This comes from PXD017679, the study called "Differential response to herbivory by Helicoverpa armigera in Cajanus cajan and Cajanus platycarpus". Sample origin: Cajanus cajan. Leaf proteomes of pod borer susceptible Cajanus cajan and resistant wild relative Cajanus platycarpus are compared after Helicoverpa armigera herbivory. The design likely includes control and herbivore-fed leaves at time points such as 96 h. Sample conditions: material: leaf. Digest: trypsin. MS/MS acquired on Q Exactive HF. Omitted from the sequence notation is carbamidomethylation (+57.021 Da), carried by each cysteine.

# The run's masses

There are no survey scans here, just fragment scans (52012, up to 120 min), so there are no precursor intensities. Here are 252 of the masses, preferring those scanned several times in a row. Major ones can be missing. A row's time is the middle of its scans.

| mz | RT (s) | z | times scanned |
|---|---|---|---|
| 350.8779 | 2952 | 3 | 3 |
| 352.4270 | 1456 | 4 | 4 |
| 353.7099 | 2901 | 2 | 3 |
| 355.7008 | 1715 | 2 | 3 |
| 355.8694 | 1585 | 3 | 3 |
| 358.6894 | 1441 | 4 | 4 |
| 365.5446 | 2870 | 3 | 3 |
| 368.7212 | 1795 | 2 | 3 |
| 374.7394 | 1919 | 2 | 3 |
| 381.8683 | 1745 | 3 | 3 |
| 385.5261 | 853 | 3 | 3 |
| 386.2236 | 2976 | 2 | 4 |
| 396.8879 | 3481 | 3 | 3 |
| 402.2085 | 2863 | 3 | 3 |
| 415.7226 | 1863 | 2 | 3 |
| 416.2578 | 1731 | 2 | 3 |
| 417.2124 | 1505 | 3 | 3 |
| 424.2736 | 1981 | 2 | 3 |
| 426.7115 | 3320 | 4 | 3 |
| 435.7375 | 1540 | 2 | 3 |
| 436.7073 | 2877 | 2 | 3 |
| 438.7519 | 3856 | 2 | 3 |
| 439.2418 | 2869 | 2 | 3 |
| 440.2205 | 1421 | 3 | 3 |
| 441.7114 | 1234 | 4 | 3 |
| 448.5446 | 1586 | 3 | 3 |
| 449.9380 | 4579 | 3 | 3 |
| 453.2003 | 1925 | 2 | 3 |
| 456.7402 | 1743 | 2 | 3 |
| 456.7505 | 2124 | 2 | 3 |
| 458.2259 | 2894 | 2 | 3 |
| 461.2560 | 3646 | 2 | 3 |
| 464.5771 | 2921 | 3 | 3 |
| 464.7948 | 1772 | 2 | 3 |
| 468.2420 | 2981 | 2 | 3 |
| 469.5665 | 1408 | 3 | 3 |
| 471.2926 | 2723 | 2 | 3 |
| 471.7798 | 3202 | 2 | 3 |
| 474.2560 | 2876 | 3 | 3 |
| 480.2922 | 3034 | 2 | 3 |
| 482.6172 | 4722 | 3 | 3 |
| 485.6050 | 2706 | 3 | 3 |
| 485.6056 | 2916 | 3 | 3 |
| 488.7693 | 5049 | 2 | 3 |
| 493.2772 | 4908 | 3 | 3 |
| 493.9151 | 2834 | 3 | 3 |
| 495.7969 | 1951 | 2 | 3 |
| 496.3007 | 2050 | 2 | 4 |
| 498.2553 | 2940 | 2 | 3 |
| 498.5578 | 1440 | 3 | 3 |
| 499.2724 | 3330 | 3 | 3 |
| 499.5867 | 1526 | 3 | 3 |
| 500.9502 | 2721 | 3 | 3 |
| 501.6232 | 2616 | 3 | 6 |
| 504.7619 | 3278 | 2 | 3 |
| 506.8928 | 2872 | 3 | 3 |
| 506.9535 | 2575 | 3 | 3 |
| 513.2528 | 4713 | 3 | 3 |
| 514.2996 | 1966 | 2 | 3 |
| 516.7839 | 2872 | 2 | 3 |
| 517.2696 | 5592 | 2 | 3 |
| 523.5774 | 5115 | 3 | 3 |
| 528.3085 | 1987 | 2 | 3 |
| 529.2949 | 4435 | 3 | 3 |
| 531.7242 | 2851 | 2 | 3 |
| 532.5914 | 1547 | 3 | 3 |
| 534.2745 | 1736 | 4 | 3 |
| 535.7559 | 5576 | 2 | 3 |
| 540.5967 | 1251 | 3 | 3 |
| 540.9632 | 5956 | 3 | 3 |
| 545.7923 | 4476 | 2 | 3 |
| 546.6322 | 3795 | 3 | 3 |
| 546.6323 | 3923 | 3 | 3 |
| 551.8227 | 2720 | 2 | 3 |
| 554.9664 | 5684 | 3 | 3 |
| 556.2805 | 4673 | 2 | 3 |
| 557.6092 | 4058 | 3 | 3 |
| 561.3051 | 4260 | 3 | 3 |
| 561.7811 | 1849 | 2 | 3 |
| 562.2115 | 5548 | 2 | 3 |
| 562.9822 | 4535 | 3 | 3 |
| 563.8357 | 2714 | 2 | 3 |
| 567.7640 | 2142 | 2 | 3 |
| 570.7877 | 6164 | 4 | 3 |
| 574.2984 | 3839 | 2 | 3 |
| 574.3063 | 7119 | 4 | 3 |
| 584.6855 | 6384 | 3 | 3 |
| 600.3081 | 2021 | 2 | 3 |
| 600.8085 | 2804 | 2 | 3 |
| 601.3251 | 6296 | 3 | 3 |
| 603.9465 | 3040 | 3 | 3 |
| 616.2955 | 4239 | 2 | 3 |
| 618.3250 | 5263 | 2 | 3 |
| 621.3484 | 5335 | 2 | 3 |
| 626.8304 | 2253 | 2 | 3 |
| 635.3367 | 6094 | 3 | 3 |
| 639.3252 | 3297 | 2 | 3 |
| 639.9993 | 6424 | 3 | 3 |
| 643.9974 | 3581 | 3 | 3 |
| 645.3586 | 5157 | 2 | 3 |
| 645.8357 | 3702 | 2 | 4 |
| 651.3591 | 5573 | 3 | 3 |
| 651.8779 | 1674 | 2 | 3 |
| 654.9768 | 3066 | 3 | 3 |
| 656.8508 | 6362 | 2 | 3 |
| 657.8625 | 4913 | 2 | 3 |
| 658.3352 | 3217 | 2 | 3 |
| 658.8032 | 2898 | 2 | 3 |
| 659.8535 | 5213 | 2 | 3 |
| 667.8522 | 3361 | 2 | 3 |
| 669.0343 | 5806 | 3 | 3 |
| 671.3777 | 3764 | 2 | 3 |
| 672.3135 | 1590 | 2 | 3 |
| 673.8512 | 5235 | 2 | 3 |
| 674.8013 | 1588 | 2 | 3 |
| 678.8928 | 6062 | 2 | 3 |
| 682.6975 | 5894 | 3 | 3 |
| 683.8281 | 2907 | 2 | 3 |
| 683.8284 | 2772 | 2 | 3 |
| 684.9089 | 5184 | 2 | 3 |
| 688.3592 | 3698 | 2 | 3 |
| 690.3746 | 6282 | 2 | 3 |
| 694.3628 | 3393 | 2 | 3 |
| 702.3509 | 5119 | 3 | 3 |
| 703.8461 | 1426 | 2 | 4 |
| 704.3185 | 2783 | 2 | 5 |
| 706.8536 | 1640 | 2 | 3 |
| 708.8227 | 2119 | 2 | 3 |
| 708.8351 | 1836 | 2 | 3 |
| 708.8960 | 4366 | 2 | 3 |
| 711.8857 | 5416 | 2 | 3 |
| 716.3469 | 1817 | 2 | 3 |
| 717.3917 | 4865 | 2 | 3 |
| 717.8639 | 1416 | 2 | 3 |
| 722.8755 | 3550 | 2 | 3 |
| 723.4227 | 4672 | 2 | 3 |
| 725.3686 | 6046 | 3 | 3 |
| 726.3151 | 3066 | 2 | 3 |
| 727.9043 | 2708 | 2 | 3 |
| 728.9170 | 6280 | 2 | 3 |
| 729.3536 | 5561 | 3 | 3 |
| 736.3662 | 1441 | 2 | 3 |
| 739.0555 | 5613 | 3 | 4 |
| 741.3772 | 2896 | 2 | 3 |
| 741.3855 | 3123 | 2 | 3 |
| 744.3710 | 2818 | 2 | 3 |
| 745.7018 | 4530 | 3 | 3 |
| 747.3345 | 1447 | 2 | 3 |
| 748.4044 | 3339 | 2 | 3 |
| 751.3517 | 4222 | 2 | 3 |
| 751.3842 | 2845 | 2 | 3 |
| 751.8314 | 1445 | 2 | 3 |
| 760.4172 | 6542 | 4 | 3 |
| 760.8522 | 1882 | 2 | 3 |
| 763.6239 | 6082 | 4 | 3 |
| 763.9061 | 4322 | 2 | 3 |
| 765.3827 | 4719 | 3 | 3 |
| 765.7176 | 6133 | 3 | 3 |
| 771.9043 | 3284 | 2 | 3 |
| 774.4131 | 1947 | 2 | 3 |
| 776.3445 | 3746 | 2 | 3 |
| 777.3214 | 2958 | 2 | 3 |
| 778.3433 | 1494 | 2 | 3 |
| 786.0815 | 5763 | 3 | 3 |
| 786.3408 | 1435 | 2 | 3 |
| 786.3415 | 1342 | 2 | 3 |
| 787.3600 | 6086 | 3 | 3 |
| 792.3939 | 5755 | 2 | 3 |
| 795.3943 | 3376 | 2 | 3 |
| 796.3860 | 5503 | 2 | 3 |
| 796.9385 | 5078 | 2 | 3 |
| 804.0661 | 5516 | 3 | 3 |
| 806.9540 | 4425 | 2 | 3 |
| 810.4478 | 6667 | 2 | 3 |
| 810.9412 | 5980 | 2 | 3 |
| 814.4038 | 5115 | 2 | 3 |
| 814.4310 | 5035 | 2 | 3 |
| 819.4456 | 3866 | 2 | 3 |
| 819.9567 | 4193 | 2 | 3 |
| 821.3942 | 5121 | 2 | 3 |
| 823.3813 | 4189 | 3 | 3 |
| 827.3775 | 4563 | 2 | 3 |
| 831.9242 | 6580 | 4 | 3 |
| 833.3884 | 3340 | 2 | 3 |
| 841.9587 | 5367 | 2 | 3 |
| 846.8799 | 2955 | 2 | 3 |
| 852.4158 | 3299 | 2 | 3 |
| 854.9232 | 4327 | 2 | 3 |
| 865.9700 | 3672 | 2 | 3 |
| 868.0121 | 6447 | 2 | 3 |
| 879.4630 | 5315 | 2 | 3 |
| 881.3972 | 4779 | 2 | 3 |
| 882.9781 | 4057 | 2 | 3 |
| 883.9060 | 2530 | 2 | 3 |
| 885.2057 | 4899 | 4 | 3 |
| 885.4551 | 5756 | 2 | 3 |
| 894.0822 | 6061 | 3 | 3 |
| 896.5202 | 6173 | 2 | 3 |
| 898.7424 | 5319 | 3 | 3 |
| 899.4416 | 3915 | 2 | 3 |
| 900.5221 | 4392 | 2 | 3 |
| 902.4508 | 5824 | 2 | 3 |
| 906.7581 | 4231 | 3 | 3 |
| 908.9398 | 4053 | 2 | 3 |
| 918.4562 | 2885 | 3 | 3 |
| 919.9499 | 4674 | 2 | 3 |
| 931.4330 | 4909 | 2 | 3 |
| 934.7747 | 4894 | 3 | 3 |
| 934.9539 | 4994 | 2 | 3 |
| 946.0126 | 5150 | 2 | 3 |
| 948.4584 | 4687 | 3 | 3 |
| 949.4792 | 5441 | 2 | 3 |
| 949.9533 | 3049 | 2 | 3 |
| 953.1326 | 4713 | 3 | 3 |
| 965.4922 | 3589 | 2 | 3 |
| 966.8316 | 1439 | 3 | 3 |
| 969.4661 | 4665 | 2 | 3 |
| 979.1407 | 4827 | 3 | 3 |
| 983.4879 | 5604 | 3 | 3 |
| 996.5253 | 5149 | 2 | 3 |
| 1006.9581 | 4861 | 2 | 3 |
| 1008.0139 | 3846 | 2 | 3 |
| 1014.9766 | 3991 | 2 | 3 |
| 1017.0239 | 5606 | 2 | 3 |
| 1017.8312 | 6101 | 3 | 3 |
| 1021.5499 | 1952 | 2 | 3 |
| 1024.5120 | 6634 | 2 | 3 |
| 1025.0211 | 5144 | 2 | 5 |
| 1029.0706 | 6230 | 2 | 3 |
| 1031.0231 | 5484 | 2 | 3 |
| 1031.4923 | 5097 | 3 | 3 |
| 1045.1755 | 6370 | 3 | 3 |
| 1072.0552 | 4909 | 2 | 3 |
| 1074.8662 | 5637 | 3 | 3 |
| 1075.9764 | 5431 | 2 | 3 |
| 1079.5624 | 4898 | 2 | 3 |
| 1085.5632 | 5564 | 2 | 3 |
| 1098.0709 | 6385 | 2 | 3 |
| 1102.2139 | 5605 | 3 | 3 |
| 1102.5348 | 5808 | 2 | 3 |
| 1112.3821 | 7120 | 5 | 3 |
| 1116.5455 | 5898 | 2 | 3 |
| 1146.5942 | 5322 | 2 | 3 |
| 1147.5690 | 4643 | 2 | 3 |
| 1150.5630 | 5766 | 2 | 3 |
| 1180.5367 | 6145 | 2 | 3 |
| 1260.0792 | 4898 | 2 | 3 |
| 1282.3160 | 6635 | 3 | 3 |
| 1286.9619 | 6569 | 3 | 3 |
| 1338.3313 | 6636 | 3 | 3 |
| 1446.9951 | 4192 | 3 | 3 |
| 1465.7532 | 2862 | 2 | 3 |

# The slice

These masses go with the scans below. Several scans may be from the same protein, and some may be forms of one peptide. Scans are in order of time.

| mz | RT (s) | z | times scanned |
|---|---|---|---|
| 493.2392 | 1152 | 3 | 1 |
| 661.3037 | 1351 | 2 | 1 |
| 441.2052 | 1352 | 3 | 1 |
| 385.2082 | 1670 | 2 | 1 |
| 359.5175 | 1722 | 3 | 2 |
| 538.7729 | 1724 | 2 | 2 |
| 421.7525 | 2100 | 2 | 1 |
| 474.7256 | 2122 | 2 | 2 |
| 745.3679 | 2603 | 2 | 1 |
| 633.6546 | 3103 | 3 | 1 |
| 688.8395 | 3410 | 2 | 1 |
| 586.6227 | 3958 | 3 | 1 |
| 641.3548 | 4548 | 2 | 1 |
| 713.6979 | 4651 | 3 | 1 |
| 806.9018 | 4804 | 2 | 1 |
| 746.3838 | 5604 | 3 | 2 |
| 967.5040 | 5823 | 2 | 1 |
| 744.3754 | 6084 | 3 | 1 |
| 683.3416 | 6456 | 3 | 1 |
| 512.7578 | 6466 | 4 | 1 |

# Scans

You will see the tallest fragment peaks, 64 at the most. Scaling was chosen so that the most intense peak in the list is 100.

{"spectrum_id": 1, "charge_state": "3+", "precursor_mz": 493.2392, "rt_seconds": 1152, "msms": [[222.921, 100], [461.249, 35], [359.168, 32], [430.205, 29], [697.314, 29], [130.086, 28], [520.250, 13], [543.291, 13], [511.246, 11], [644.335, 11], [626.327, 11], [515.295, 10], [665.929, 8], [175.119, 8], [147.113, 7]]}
Matched peaks:
| m/z | ion |
|---|---|
| 147.113 | y1 +K |
| 697.314 | y6 |
| 359.168 | b3 +RSD |
| 430.205 | b4 +A |
| 543.291 | b5 +I |
| 644.335 | b6 +T |
| 520.250 | b10^2+ |
| 130.086 | y1-NH3 |
| 626.327 | b6-H2O |
| 511.246 | b10-H2O^2+ |
| 515.295 | a5 |
Suggested sequence: RSDAITHGSNYEK
Match probability: 99%

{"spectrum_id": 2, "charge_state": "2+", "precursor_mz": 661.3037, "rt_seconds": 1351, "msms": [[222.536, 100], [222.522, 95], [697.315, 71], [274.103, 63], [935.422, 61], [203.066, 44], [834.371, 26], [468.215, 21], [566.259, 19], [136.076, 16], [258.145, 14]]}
Compared with scan 1, the neutral mass is about 156.10 Da lighter. Shared peaks include that scan's y6. Moved by the same mass: that scan's b3 to 203.066 (b2 here), b4 to 274.103 (b3 here).
Matched peaks:
| m/z | ion |
|---|---|
| 697.315 | y6 |
| 834.371 | y7 +H |
| 935.422 | y8 +T |
| 468.215 | y8^2+ |
| 203.066 | b2 +SD |
| 274.103 | b3 +A |
| 258.145 | y2-H2O |
| 136.076 | Imm-Y |
Suggested sequence: SDAITHGSNYEK
Match probability: 90%

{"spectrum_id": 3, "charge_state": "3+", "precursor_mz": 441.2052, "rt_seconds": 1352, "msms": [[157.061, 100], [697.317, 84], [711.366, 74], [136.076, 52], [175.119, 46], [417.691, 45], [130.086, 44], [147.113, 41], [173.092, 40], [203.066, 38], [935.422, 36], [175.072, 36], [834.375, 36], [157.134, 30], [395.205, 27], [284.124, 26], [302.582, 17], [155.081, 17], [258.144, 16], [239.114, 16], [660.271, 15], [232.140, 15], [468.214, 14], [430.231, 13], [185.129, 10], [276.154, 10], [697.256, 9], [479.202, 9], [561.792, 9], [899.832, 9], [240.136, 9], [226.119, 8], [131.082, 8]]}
The same neutral mass as scan 2, at another charge and at about the same time. The peaks in common include scan 2's b2, y6, y7, y8 and y8^2+.
Matched peaks:
| m/z | ion |
|---|---|
| 147.113 | y1 +K |
| 276.154 | y2 +E |
| 697.317 | y6 |
| 834.375 | y7 +H |
| 417.691 | y7^2+ |
| 935.422 | y8 +T |
| 468.214 | y8^2+ |
| 203.066 | b2 +SD |
| 130.086 | y1-NH3 |
| 258.144 | y2-H2O |
| 175.072 | a2 |
| 157.134 | internal AI-CO |
| 185.129 | internal AI |
| 239.114 | internal TH |
| 136.076 | Imm-Y |
Suggested sequence: SDAITHGSNYEK
Match probability: 99%

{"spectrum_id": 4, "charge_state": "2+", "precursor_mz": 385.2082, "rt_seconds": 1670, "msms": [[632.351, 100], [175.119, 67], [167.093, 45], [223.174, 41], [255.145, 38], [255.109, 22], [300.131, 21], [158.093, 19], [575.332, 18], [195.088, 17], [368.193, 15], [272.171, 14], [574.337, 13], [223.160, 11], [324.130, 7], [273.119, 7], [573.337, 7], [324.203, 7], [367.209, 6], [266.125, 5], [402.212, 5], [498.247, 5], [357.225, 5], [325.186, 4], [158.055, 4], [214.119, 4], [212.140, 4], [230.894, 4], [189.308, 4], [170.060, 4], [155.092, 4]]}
Matched peaks:
| m/z | ion |
|---|---|
| 175.119 | y1 +R |
| 272.171 | y2 +P |
| 575.332 | y5 +GVF |
| 632.351 | y6 +G |
| 195.088 | b2 +HG |
| 498.247 | b5 +GVF |
| 158.093 | y1-NH3 |
| 255.145 | y2-NH3 |
| 402.212 | y3-NH3 |
| 167.093 | a2 |
| 214.119 | internal GGV |
Suggested sequence: HGGVFPR
Match probability: 98%

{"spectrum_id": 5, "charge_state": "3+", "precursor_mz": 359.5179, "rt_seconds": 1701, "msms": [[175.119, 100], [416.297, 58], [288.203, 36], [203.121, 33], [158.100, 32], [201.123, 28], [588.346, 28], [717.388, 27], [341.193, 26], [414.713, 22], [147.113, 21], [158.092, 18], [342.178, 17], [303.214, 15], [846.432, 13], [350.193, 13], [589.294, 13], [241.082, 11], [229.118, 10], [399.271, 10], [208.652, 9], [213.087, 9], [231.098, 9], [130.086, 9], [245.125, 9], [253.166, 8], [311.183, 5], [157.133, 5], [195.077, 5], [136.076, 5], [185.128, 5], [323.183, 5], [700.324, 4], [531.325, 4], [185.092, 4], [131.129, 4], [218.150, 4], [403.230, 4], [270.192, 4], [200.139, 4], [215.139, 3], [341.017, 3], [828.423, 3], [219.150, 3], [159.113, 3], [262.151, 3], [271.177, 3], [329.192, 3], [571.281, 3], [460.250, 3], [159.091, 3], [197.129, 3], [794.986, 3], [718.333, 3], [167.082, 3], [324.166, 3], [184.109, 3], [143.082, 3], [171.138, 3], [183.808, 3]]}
Matched peaks:
| m/z | ion |
|---|---|
| 147.113 | y1 +K |
| 303.214 | y2 +R |
| 416.297 | y3 +L |
| 208.652 | y3^2+ |
| 531.325 | y4 +D |
| 588.346 | y5 +G |
| 717.388 | y6 +E |
| 846.432 | y7 +E |
| 130.086 | y1-NH3 |
| 399.271 | y3-NH3 |
| 200.139 | y3-NH3^2+ |
| 350.193 | y6-H2O^2+ |
| 828.423 | y7-H2O |
| 414.713 | y7-H2O^2+ |
| 203.121 | a2 |
Suggested sequence: MVEEGDLRK
Match probability: 99%

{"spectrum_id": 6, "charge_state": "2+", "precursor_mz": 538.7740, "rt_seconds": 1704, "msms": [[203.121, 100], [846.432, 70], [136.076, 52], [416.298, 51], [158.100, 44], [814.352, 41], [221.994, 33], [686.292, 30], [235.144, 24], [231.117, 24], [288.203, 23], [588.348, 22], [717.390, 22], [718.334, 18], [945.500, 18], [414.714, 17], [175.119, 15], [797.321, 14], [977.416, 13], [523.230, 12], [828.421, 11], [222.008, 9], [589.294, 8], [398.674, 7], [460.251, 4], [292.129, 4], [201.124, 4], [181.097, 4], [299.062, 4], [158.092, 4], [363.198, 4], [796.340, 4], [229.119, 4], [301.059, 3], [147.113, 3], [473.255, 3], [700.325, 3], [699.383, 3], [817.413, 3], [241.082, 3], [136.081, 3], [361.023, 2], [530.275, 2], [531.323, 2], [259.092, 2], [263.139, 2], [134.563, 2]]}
The same neutral mass as scan 5, at another charge and at about the same time. Shared peaks include that scan's y1, y3, y4, y5, y6 and y7.
Matched peaks:
| m/z | ion |
|---|---|
| 147.113 | y1 +K |
| 416.298 | y3 +LR |
| 531.323 | y4 +D |
| 588.348 | y5 +G |
| 717.390 | y6 +E |
| 846.432 | y7 +E |
| 945.500 | y8 +V |
| 473.255 | y8^2+ |
| 231.117 | b2 +MV |
| 699.383 | y6-H2O |
| 828.421 | y7-H2O |
| 414.714 | y7-H2O^2+ |
| 203.121 | a2 |
| 201.124 | internal VE-CO |
| 229.119 | internal VE |
| 241.082 | internal EE-H2O |
| 259.092 | internal EE |
Suggested sequence: MVEEGDLRK
Match probability: 99%

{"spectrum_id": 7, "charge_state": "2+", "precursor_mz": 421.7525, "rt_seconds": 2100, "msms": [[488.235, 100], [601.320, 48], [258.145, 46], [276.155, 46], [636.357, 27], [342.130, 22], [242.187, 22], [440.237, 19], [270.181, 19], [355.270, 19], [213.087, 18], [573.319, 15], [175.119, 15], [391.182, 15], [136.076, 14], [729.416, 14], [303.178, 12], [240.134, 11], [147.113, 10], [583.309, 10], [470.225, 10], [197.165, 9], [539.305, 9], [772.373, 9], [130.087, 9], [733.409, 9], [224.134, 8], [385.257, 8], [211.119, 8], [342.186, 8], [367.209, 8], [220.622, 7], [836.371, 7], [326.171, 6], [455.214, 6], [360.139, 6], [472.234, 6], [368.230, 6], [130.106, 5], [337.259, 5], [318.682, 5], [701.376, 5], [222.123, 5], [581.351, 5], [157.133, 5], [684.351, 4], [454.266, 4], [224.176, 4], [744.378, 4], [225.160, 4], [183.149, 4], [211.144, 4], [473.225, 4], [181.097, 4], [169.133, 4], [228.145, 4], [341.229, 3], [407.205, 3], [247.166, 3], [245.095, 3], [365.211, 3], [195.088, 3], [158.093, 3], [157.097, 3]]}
Matched peaks:
| m/z | ion |
|---|---|
| 147.113 | y1 +K |
| 276.155 | y2 +E |
| 391.182 | y3 +D |
| 488.235 | y4 +P |
| 601.320 | y5 +I |
| 729.416 | y6 +K |
| 365.211 | y6^2+ |
| 242.187 | b2 +IK |
| 355.270 | b3 +I |
| 130.087 | y1-NH3 |
| 258.145 | y2-H2O |
| 470.225 | y4-H2O |
| 583.309 | y5-H2O |
| 224.176 | b2-H2O |
| 225.160 | b2-NH3 |
| 337.259 | b3-H2O |
| 183.149 | internal IP-CO |
| 211.144 | internal IP |
| 213.087 | internal PD |
| 326.171 | internal IPD |
| 342.130 | internal PDE |
| 454.266 | internal KIPD |
| 455.214 | internal IPDE |
Suggested sequence: IKIPDEK
Match probability: 90%
Also possible: IKLPDEK - 5%

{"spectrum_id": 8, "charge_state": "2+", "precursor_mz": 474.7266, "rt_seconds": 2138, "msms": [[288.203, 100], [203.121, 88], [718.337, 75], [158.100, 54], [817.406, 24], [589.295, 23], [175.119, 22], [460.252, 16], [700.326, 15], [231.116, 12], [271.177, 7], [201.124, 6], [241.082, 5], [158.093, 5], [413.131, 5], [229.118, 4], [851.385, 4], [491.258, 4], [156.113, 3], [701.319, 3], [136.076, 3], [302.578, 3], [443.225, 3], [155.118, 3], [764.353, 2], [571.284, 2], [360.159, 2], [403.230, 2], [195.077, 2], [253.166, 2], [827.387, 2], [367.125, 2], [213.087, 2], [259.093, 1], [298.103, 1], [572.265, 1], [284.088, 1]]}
Compared with scan 5, this peptide measures about 128.09 Da lighter. Moved by the same mass: that scan's y2 to 175.119 (y1 here), y3 to 288.203 (y2 here), y4 to 403.230 (y3 here), y5 to 460.252 (y4 here), y6 to 589.295 (y5 here).
Matched peaks:
| m/z | ion |
|---|---|
| 175.119 | y1 +R |
| 288.203 | y2 +L |
| 403.230 | y3 +D |
| 460.252 | y4 +G |
| 589.295 | y5 +E |
| 718.337 | y6 +E |
| 817.406 | y7 +V |
| 231.116 | b2 +MV |
| 360.159 | b3 +E |
| 158.093 | y1-NH3 |
| 271.177 | y2-NH3 |
| 443.225 | y4-NH3 |
| 571.284 | y5-H2O |
| 572.265 | y5-NH3 |
| 700.326 | y6-H2O |
| 203.121 | a2 |
| 201.124 | internal VE-CO |
| 229.118 | internal VE |
| 241.082 | internal EE-H2O |
| 259.093 | internal EE |
Suggested sequence: MVEEGDLR
Match probability: 99%

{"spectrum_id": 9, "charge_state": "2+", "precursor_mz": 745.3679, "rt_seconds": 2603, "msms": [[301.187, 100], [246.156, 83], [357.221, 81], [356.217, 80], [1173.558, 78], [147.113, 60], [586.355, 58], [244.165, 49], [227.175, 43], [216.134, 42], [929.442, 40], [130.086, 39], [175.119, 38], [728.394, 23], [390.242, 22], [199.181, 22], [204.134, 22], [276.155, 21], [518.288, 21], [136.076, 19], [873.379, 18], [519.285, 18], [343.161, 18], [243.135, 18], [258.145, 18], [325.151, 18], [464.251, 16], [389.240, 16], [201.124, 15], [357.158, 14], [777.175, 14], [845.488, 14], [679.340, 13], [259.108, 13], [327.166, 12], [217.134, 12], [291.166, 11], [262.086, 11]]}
Matched peaks:
| m/z | ion |
|---|---|
| 147.113 | y1 +K |
| 204.134 | y2 +G |
| 301.187 | y3 +P |
| 464.251 | y4 +Y |
| 679.340 | y6 +TN |
| 929.442 | y8 +SY |
| 1173.558 | y10 +PF |
| 130.086 | y1-NH3 |
| 136.076 | Imm-Y |
Suggested sequence: TSKPFSYTNYPGK
Match probability: 95%

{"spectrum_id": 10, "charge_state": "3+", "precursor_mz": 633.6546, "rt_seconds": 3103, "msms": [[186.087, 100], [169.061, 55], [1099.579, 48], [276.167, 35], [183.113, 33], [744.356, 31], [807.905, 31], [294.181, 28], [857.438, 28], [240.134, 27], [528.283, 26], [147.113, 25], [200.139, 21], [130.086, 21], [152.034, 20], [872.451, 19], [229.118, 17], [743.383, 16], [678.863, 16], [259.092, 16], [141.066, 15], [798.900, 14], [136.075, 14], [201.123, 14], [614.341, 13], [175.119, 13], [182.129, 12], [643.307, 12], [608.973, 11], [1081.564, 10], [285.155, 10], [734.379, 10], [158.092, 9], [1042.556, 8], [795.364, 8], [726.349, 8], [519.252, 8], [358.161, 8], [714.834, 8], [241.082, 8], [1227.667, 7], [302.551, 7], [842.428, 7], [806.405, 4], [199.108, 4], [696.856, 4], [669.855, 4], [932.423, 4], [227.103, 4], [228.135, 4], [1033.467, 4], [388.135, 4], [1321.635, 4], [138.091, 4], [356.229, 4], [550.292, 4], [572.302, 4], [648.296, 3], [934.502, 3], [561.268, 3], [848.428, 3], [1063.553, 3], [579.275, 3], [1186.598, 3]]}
Matched peaks: -
Suggested sequence: not identified
Several fragments fit a peptide of similar m/z: QVPEQNGLTHFEAGDTR, 3+, precursor 633.64. Ions: y1 175.119, b2 228.135, y2 276.167, y5 519.252, y6 648.296, y7 795.364, y8 932.423, y9 1033.467

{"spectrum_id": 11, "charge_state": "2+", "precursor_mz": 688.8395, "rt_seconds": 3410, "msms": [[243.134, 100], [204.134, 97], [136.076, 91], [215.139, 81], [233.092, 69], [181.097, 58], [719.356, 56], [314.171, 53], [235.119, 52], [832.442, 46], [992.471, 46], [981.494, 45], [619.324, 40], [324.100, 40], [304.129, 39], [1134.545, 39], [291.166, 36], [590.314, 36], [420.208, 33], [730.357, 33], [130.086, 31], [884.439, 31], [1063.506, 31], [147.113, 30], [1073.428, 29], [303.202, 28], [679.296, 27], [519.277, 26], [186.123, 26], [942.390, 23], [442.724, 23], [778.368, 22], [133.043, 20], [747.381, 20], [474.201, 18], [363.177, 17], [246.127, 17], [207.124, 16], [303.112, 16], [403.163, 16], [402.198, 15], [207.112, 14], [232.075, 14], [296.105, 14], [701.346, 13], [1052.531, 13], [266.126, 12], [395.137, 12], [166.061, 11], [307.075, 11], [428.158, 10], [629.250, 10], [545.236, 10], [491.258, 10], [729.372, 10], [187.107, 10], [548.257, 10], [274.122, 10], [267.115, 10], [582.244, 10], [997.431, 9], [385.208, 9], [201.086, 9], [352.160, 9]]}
Matched peaks:
| m/z | ion |
|---|---|
| 147.113 | y1 +K |
| 204.134 | y2 +G |
| 291.166 | y3 +S |
| 420.208 | y4 +E |
| 519.277 | y5 +V |
| 590.314 | y6 +A |
| 719.356 | y7 +E |
| 832.442 | y8 +I |
| 992.471 | y9 +C |
| 1063.506 | y10 +A |
| 1134.545 | y11 +A |
| 243.134 | b2 +LE |
| 314.171 | b3 +A |
| 385.208 | b4 +A |
| 545.236 | b5 +C |
| 130.086 | y1-NH3 |
| 186.123 | y2-H2O |
| 187.107 | y2-NH3 |
| 402.198 | y4-H2O |
| 701.346 | y7-H2O |
| 215.139 | a2 |
| 201.086 | internal EA |
| 232.075 | internal AC |
| 246.127 | internal CI-CO |
| 274.122 | internal CI |
| 303.112 | internal AAC |
| 403.163 | internal CIE |
| 474.201 | internal ACIE |
| 133.043 | Imm-C(cam) |
Suggested sequence: LEAACIEAVESGK
Match probability: 99%

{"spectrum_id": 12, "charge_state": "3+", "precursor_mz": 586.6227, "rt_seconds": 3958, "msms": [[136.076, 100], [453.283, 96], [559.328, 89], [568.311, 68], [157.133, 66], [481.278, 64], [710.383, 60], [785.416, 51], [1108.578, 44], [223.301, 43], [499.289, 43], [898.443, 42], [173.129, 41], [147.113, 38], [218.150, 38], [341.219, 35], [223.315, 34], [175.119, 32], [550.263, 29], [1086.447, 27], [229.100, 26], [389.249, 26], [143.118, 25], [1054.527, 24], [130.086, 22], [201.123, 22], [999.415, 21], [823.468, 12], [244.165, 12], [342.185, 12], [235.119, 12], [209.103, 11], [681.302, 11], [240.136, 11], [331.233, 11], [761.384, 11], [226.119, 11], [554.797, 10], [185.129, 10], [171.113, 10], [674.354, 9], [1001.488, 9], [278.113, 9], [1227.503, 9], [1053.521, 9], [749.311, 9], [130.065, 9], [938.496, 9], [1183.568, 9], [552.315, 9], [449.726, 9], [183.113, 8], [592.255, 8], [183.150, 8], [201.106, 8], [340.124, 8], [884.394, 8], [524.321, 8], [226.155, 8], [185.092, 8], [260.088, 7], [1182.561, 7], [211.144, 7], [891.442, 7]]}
Matched peaks:
| m/z | ion |
|---|---|
| 147.113 | y1 +K |
| 218.150 | y2 +A |
| 331.233 | y3 +I |
| 559.328 | y5 +PM |
| 674.354 | y6 +D |
| 761.384 | y7 +S |
| 898.443 | y8 +H |
| 449.726 | y8^2+ |
| 1108.578 | y10 +PL |
| 554.797 | y10^2+ |
| 201.123 | b2 +LS |
| 130.086 | y1-NH3 |
| 183.113 | b2-H2O |
| 240.136 | b3-H2O |
| 173.129 | a2 |
| 260.088 | internal SGD |
| 340.124 | internal HSD |
| 342.185 | internal PMI |
| 550.263 | internal PLHSD |
| 136.076 | Imm-Y |
Suggested sequence: LSGDYNPLHSDPMIAK
Match probability: 99%

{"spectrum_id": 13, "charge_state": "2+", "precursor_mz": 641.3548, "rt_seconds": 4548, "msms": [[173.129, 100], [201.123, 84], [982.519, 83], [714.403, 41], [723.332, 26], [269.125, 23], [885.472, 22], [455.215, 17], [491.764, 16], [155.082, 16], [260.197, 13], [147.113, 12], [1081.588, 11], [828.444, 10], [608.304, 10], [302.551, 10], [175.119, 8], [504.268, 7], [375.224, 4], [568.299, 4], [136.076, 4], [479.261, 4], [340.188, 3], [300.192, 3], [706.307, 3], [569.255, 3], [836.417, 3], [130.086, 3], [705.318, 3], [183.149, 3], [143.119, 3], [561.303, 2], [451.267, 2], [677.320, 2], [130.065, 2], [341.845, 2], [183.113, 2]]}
Matched peaks:
| m/z | ion |
|---|---|
| 147.113 | y1 +K |
| 260.197 | y2 +L |
| 375.224 | y3 +D |
| 504.268 | y4 +E |
| 714.403 | y6 +PL |
| 828.444 | y7 +N |
| 885.472 | y8 +G |
| 982.519 | y9 +P |
| 491.764 | y9^2+ |
| 1081.588 | y10 +V |
| 201.123 | b2 +TV |
| 300.192 | b3 +V |
| 130.086 | y1-NH3 |
| 183.113 | b2-H2O |
| 173.129 | a2 |
| 155.082 | internal PG |
| 269.125 | internal PGN |
| 340.188 | internal PLE |
| 455.215 | internal PLED |
| 479.261 | internal PGNPL |
| 568.299 | internal PLEDL |
| 608.304 | internal PGNPLE |
Suggested sequence: TVVPGNPLEDLK
Match probability: 99%

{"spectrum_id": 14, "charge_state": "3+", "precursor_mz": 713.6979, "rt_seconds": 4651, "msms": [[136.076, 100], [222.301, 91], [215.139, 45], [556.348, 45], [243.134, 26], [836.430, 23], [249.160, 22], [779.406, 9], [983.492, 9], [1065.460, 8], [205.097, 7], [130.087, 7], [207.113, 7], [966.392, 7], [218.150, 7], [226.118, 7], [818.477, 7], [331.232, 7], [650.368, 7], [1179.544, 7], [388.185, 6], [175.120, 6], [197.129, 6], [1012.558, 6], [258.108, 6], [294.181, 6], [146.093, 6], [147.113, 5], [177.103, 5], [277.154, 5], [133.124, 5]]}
Matched peaks:
| m/z | ion |
|---|---|
| 147.113 | y1 +K |
| 218.150 | y2 +A |
| 331.232 | y3 +L |
| 556.348 | y5 +PQ |
| 818.477 | y7 +YV |
| 1012.558 | y9 +GH |
| 243.134 | b2 +EL |
| 130.087 | y1-NH3 |
| 388.185 | b3-H2O |
| 215.139 | a2 |
| 197.129 | internal VP |
| 226.118 | internal PQ |
| 249.160 | internal LY-CO |
| 277.154 | internal LY |
| 136.076 | Imm-Y |
Suggested sequence: ELYITGESYAGHYVPQLAK
Match probability: 90%

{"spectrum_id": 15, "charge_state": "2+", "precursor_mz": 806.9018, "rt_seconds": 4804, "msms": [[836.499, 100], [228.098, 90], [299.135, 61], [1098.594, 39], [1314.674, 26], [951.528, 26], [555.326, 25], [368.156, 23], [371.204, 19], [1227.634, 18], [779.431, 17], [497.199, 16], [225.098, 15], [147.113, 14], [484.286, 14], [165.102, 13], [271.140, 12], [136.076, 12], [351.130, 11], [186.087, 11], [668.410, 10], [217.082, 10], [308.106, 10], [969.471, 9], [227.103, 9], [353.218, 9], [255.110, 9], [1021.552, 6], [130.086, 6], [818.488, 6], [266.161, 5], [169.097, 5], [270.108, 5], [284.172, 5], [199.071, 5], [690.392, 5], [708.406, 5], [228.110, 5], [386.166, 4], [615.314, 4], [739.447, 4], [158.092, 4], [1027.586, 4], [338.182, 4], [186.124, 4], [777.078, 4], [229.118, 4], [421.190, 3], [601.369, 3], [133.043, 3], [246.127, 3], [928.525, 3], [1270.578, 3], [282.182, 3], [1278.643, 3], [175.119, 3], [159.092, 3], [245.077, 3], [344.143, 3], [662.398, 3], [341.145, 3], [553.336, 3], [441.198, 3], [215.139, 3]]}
Matched peaks:
| m/z | ion |
|---|---|
| 147.113 | y1 +K |
| 284.172 | y2 +H |
| 371.204 | y3 +S |
| 484.286 | y4 +L |
| 555.326 | y5 +A |
| 668.410 | y6 +L |
| 739.447 | y7 +A |
| 836.499 | y8 +P |
| 951.528 | y9 +D |
| 1098.594 | y10 +F |
| 1227.634 | y11 +E |
| 1314.674 | y12 +S |
| 228.098 | b2 +[Acetyl]-AN |
| 299.135 | b3 +A |
| 386.166 | b4 +S |
| 130.086 | y1-NH3 |
| 266.161 | y2-H2O |
| 818.488 | y8-H2O |
| 368.156 | b4-H2O |
| 497.199 | b5-H2O |
| 271.140 | a3 |
| 158.092 | internal NA-CO |
| 169.097 | internal PA |
| 186.087 | internal NA |
| 199.071 | internal SE-H2O |
| 217.082 | internal SE |
| 225.098 | internal SH |
| 282.182 | internal PAL |
| 338.182 | internal LSH |
| 353.218 | internal PALA |
| 553.336 | internal PALALS |
Suggested sequence: [Acetyl]-ANASEFDPALALSHK
Match probability: 99%

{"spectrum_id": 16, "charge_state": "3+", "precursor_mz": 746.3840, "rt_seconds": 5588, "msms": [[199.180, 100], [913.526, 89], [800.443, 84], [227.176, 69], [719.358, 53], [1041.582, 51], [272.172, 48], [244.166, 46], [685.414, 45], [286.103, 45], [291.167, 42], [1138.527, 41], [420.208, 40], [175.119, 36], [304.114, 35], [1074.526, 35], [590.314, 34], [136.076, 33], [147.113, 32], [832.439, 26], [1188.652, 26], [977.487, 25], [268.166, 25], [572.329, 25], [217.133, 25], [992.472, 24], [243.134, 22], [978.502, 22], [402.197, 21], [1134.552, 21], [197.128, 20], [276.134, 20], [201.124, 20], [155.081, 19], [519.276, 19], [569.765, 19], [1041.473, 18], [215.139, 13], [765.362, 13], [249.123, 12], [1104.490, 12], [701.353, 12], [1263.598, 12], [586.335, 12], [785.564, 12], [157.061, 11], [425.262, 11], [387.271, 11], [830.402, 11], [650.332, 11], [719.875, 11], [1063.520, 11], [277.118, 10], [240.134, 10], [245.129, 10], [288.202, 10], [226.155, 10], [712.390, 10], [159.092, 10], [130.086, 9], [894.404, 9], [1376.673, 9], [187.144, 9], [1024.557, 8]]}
Relative to scan 11, this peptide measures about 860.47 Da heavier. Shared peaks include that scan's y3, y4, y5, y6, y7, y8, y9 and y11.
Matched peaks:
| m/z | ion |
|---|---|
| 147.113 | y1 +K |
| 291.167 | y3 +SG |
| 420.208 | y4 +E |
| 519.276 | y5 +V |
| 590.314 | y6 +A |
| 719.358 | y7 +E |
| 832.439 | y8 +I |
| 992.472 | y9 +C |
| 1134.552 | y11 +AA |
| 1263.598 | y12 +E |
| 1376.673 | y13 +L |
| 227.176 | b2 +LL |
| 130.086 | y1-NH3 |
| 402.197 | y4-H2O |
| 701.353 | y7-H2O |
| 199.180 | a2 |
Suggested sequence: LLEFTEKLEAACIEAVESGK
Match probability: 99%

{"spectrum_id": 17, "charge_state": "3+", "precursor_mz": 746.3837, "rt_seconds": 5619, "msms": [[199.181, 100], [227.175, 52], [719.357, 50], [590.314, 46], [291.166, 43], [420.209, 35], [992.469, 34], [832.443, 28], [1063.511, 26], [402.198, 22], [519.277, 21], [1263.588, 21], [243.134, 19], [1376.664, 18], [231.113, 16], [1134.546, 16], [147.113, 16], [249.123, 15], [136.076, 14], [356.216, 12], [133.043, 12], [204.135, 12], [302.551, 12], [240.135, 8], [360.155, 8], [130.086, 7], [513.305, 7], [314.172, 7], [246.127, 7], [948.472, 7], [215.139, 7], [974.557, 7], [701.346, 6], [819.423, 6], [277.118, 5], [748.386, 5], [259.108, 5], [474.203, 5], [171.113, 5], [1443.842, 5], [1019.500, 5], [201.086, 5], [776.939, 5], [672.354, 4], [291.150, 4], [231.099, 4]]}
Same precursor as scan 16. Recurring here: that scan's y5, y6, y7, y8, y9, y11, y12 and y13.
Matched peaks:
| m/z | ion |
|---|---|
| 147.113 | y1 +K |
| 204.135 | y2 +G |
| 291.166 | y3 +S |
| 420.209 | y4 +E |
| 519.277 | y5 +V |
| 590.314 | y6 +A |
| 719.357 | y7 +E |
| 832.443 | y8 +I |
| 992.469 | y9 +C |
| 1063.511 | y10 +A |
| 1134.546 | y11 +A |
| 1263.588 | y12 +E |
| 1376.664 | y13 +L |
| 227.175 | b2 +LL |
| 356.216 | b3 +E |
| 974.557 | b8 |
| 130.086 | y1-NH3 |
| 402.198 | y4-H2O |
| 701.346 | y7-H2O |
| 199.181 | a2 |
| 171.113 | internal AV |
| 201.086 | internal EA |
| 215.139 | internal LE-CO |
| 231.099 | internal TE |
| 231.113 | internal FT-H2O |
| 243.134 | internal LE |
| 249.123 | internal FT |
| 259.108 | internal EF-H2O |
| 277.118 | internal EF |
| 314.172 | internal LEA |
| 474.203 | internal ACIE |
| 133.043 | Imm-C(cam) |
Suggested sequence: LLEFTEKLEAACIEAVESGK
Match probability: 99%

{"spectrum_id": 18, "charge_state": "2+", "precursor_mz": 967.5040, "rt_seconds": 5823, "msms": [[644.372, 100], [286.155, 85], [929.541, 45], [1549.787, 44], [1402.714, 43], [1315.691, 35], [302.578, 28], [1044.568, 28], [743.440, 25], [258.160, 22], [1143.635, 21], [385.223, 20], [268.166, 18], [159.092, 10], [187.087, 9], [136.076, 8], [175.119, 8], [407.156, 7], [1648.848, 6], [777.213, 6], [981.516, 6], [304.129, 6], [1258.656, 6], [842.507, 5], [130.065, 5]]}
Matched peaks:
| m/z | ion |
|---|---|
| 175.119 | y1 +R |
| 644.372 | y6 |
| 743.440 | y7 +V |
| 842.507 | y8 +V |
| 929.541 | y9 +S |
| 1044.568 | y10 +D |
| 1143.635 | y11 +V |
| 1258.656 | y12 +D |
| 1315.691 | y13 +G |
| 1402.714 | y14 +S |
| 1549.787 | y15 +F |
| 1648.848 | y16 +V |
| 286.155 | b2 +VW |
| 385.223 | b3 +V |
| 258.160 | a2 |
| 407.156 | internal FSGD |
| 159.092 | Imm-W |
Suggested sequence: VWVFSGDVDSVVPVTATR
Match probability: 99%

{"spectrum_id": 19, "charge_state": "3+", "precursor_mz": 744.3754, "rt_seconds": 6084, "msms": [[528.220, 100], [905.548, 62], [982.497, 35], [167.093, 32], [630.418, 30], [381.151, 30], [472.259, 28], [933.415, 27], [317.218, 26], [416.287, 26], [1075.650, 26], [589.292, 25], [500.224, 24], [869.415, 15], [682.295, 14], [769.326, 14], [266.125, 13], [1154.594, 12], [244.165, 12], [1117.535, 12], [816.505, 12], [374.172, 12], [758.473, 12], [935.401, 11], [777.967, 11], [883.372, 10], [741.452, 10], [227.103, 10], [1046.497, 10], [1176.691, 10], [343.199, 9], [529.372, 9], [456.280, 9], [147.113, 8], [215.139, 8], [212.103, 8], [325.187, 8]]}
Matched peaks: -
Suggested sequence: no peptide assigned

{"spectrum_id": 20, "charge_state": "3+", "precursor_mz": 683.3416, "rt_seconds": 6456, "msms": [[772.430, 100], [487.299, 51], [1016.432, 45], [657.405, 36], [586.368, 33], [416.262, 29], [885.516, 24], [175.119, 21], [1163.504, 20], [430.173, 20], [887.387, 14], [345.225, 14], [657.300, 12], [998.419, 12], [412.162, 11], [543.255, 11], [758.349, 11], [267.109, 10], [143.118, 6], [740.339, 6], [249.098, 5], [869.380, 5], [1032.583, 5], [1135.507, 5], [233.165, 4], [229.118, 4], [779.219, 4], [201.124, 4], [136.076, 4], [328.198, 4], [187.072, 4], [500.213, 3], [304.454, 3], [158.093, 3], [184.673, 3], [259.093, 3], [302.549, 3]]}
Matched peaks:
| m/z | ion |
|---|---|
| 175.119 | y1 +R |
| 345.225 | y3 +GL |
| 416.262 | y4 +A |
| 487.299 | y5 +A |
| 586.368 | y6 +V |
| 657.405 | y7 +A |
| 772.430 | y8 +D |
| 885.516 | y9 +I |
| 1032.583 | y10 +F |
| 267.109 | b2 +EH |
| 430.173 | b3 +Y |
| 543.255 | b4 +L |
| 657.300 | b5 +N |
| 758.349 | b6 +T |
| 887.387 | b7 +E |
| 1016.432 | b8 +E |
| 1163.504 | b9 +F |
| 158.093 | y1-NH3 |
| 328.198 | y3-NH3 |
| 249.098 | b2-H2O |
| 412.162 | b3-H2O |
| 740.339 | b6-H2O |
| 869.380 | b7-H2O |
| 998.419 | b8-H2O |
| 1135.507 | a9 |
| 187.072 | internal DA |
| 201.124 | internal ID-CO |
| 229.118 | internal ID |
| 259.093 | internal EE |
| 136.076 | Imm-Y |
Suggested sequence: EHYLNTEEFIDAVAAGLR
Match probability: 99%

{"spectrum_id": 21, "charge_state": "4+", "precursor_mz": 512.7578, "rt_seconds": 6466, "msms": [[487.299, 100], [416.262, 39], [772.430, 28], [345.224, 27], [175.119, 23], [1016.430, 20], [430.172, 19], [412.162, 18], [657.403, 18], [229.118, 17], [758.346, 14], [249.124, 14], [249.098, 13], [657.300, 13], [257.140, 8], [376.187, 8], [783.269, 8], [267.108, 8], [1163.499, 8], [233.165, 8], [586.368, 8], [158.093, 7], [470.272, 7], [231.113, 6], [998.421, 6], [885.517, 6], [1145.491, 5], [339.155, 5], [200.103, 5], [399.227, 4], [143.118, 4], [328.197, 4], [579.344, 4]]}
Same neutral mass as scan 20, at another charge and at about the same time. The peaks in common include that scan's y1, y3, y4, y5, y6, y7, y8 and y9.
Matched peaks:
| m/z | ion |
|---|---|
| 175.119 | y1 +R |
| 345.224 | y3 +GL |
| 416.262 | y4 +A |
| 487.299 | y5 +A |
| 586.368 | y6 +V |
| 657.403 | y7 +A |
| 772.430 | y8 +D |
| 885.517 | y9 +I |
| 267.108 | b2 +EH |
| 430.172 | b3 +Y |
| 657.300 | b5 +LN |
| 758.346 | b6 +T |
| 1016.430 | b8 +EE |
| 1163.499 | b9 +F |
| 158.093 | y1-NH3 |
| 328.197 | y3-NH3 |
| 470.272 | y5-NH3 |
| 249.098 | b2-H2O |
| 412.162 | b3-H2O |
| 998.421 | b8-H2O |
| 1145.491 | b9-H2O |
| 200.103 | internal AAG |
| 229.118 | internal ID |
| 376.187 | internal FID |
Suggested sequence: EHYLNTEEFIDAVAAGLR
Match probability: 99%

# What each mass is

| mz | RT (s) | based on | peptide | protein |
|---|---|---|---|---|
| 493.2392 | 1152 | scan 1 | RSDAITHGSNYEK | Two pore calcium channel protein 1 (A0A151SEX8) |
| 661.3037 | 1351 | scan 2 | SDAITHGSNYEK | Two pore calcium channel protein 1 (A0A151SEX8) |
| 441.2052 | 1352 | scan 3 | SDAITHGSNYEK | Two pore calcium channel protein 1 (A0A151SEX8) |
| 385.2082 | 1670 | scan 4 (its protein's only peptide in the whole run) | HGGVFPR | 60S ribosomal protein L6-2 (A0A151S2Z8) (rests on one peptide) |
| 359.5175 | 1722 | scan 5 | MVEEGDLRK | Geranylgeranyl diphosphate reductase, chloroplastic (A0A151SL99) |
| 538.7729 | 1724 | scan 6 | MVEEGDLRK | Geranylgeranyl diphosphate reductase, chloroplastic (A0A151SL99) |
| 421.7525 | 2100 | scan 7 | IKIPDEK | Geranylgeranyl diphosphate reductase, chloroplastic (A0A151SL99) |
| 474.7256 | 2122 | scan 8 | MVEEGDLR | Geranylgeranyl diphosphate reductase, chloroplastic (A0A151SL99) |
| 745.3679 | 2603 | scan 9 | TSKPFSYTNYPGK | Peroxisomal multifunctional enzyme type 2 (A0A151TCM5) |
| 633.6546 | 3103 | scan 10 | unknown | - |
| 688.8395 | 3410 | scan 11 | LEAACIEAVESGK | Isocitrate dehydrogenase [NADP] (A0A151S0R4) |
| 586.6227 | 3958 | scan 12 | LSGDYNPLHSDPMIAK | Peroxisomal multifunctional enzyme type 2 (A0A151TCM5) |
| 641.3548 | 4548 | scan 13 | TVVPGNPLEDLK | Geranylgeranyl diphosphate reductase, chloroplastic (A0A151SL99) |
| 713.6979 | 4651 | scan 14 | ELYITGESYAGHYVPQLAK | Carboxypeptidase (A0A151TCH9) |
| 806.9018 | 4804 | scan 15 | [Acetyl]-ANASEFDPALALSHK | Peroxisomal multifunctional enzyme type 2 (A0A151TCM5) |
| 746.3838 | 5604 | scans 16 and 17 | LLEFTEKLEAACIEAVESGK | Isocitrate dehydrogenase [NADP] (A0A151S0R4) |
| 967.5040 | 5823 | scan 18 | VWVFSGDVDSVVPVTATR | Carboxypeptidase (A0A151TCH9) |
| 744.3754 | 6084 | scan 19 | unknown | - |
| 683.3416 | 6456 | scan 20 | EHYLNTEEFIDAVAAGLR | Isocitrate dehydrogenase [NADP] (A0A151S0R4) |
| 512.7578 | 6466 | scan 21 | EHYLNTEEFIDAVAAGLR | Isocitrate dehydrogenase [NADP] (A0A151S0R4) |

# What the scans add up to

- Scans 1, 2 and 3: 2 peptides of Two pore calcium channel protein 1 (KK1_024771, A0A151SEX8). These scans cover residues 23-35 of its 663 residues.
- Scans 5, 6, 7, 8 and 13: 4 peptides of Geranylgeranyl diphosphate reductase, chloroplastic (KK1_001757, A0A151SL99). These scans cover residues 202-208, 335-343 and 397-408 of its 432 residues.
- Scans 9, 12 and 15: 3 peptides of Peroxisomal multifunctional enzyme type 2 (KK1_019409, A0A151TCM5). These scans cover residues 2-16, 162-174 and 214-229 of its 318 residues.
- Scans 11, 16, 17, 20 and 21: 3 peptides of Isocitrate dehydrogenase [NADP] (KK1_029958, A0A151S0R4). These scans cover residues 354-373 and 391-408 of its 413 residues.
- Scans 14 and 18: 2 peptides of Carboxypeptidase (KK1_019353, A0A151TCH9). These scans cover residues 172-190 and 375-392 of its 461 residues.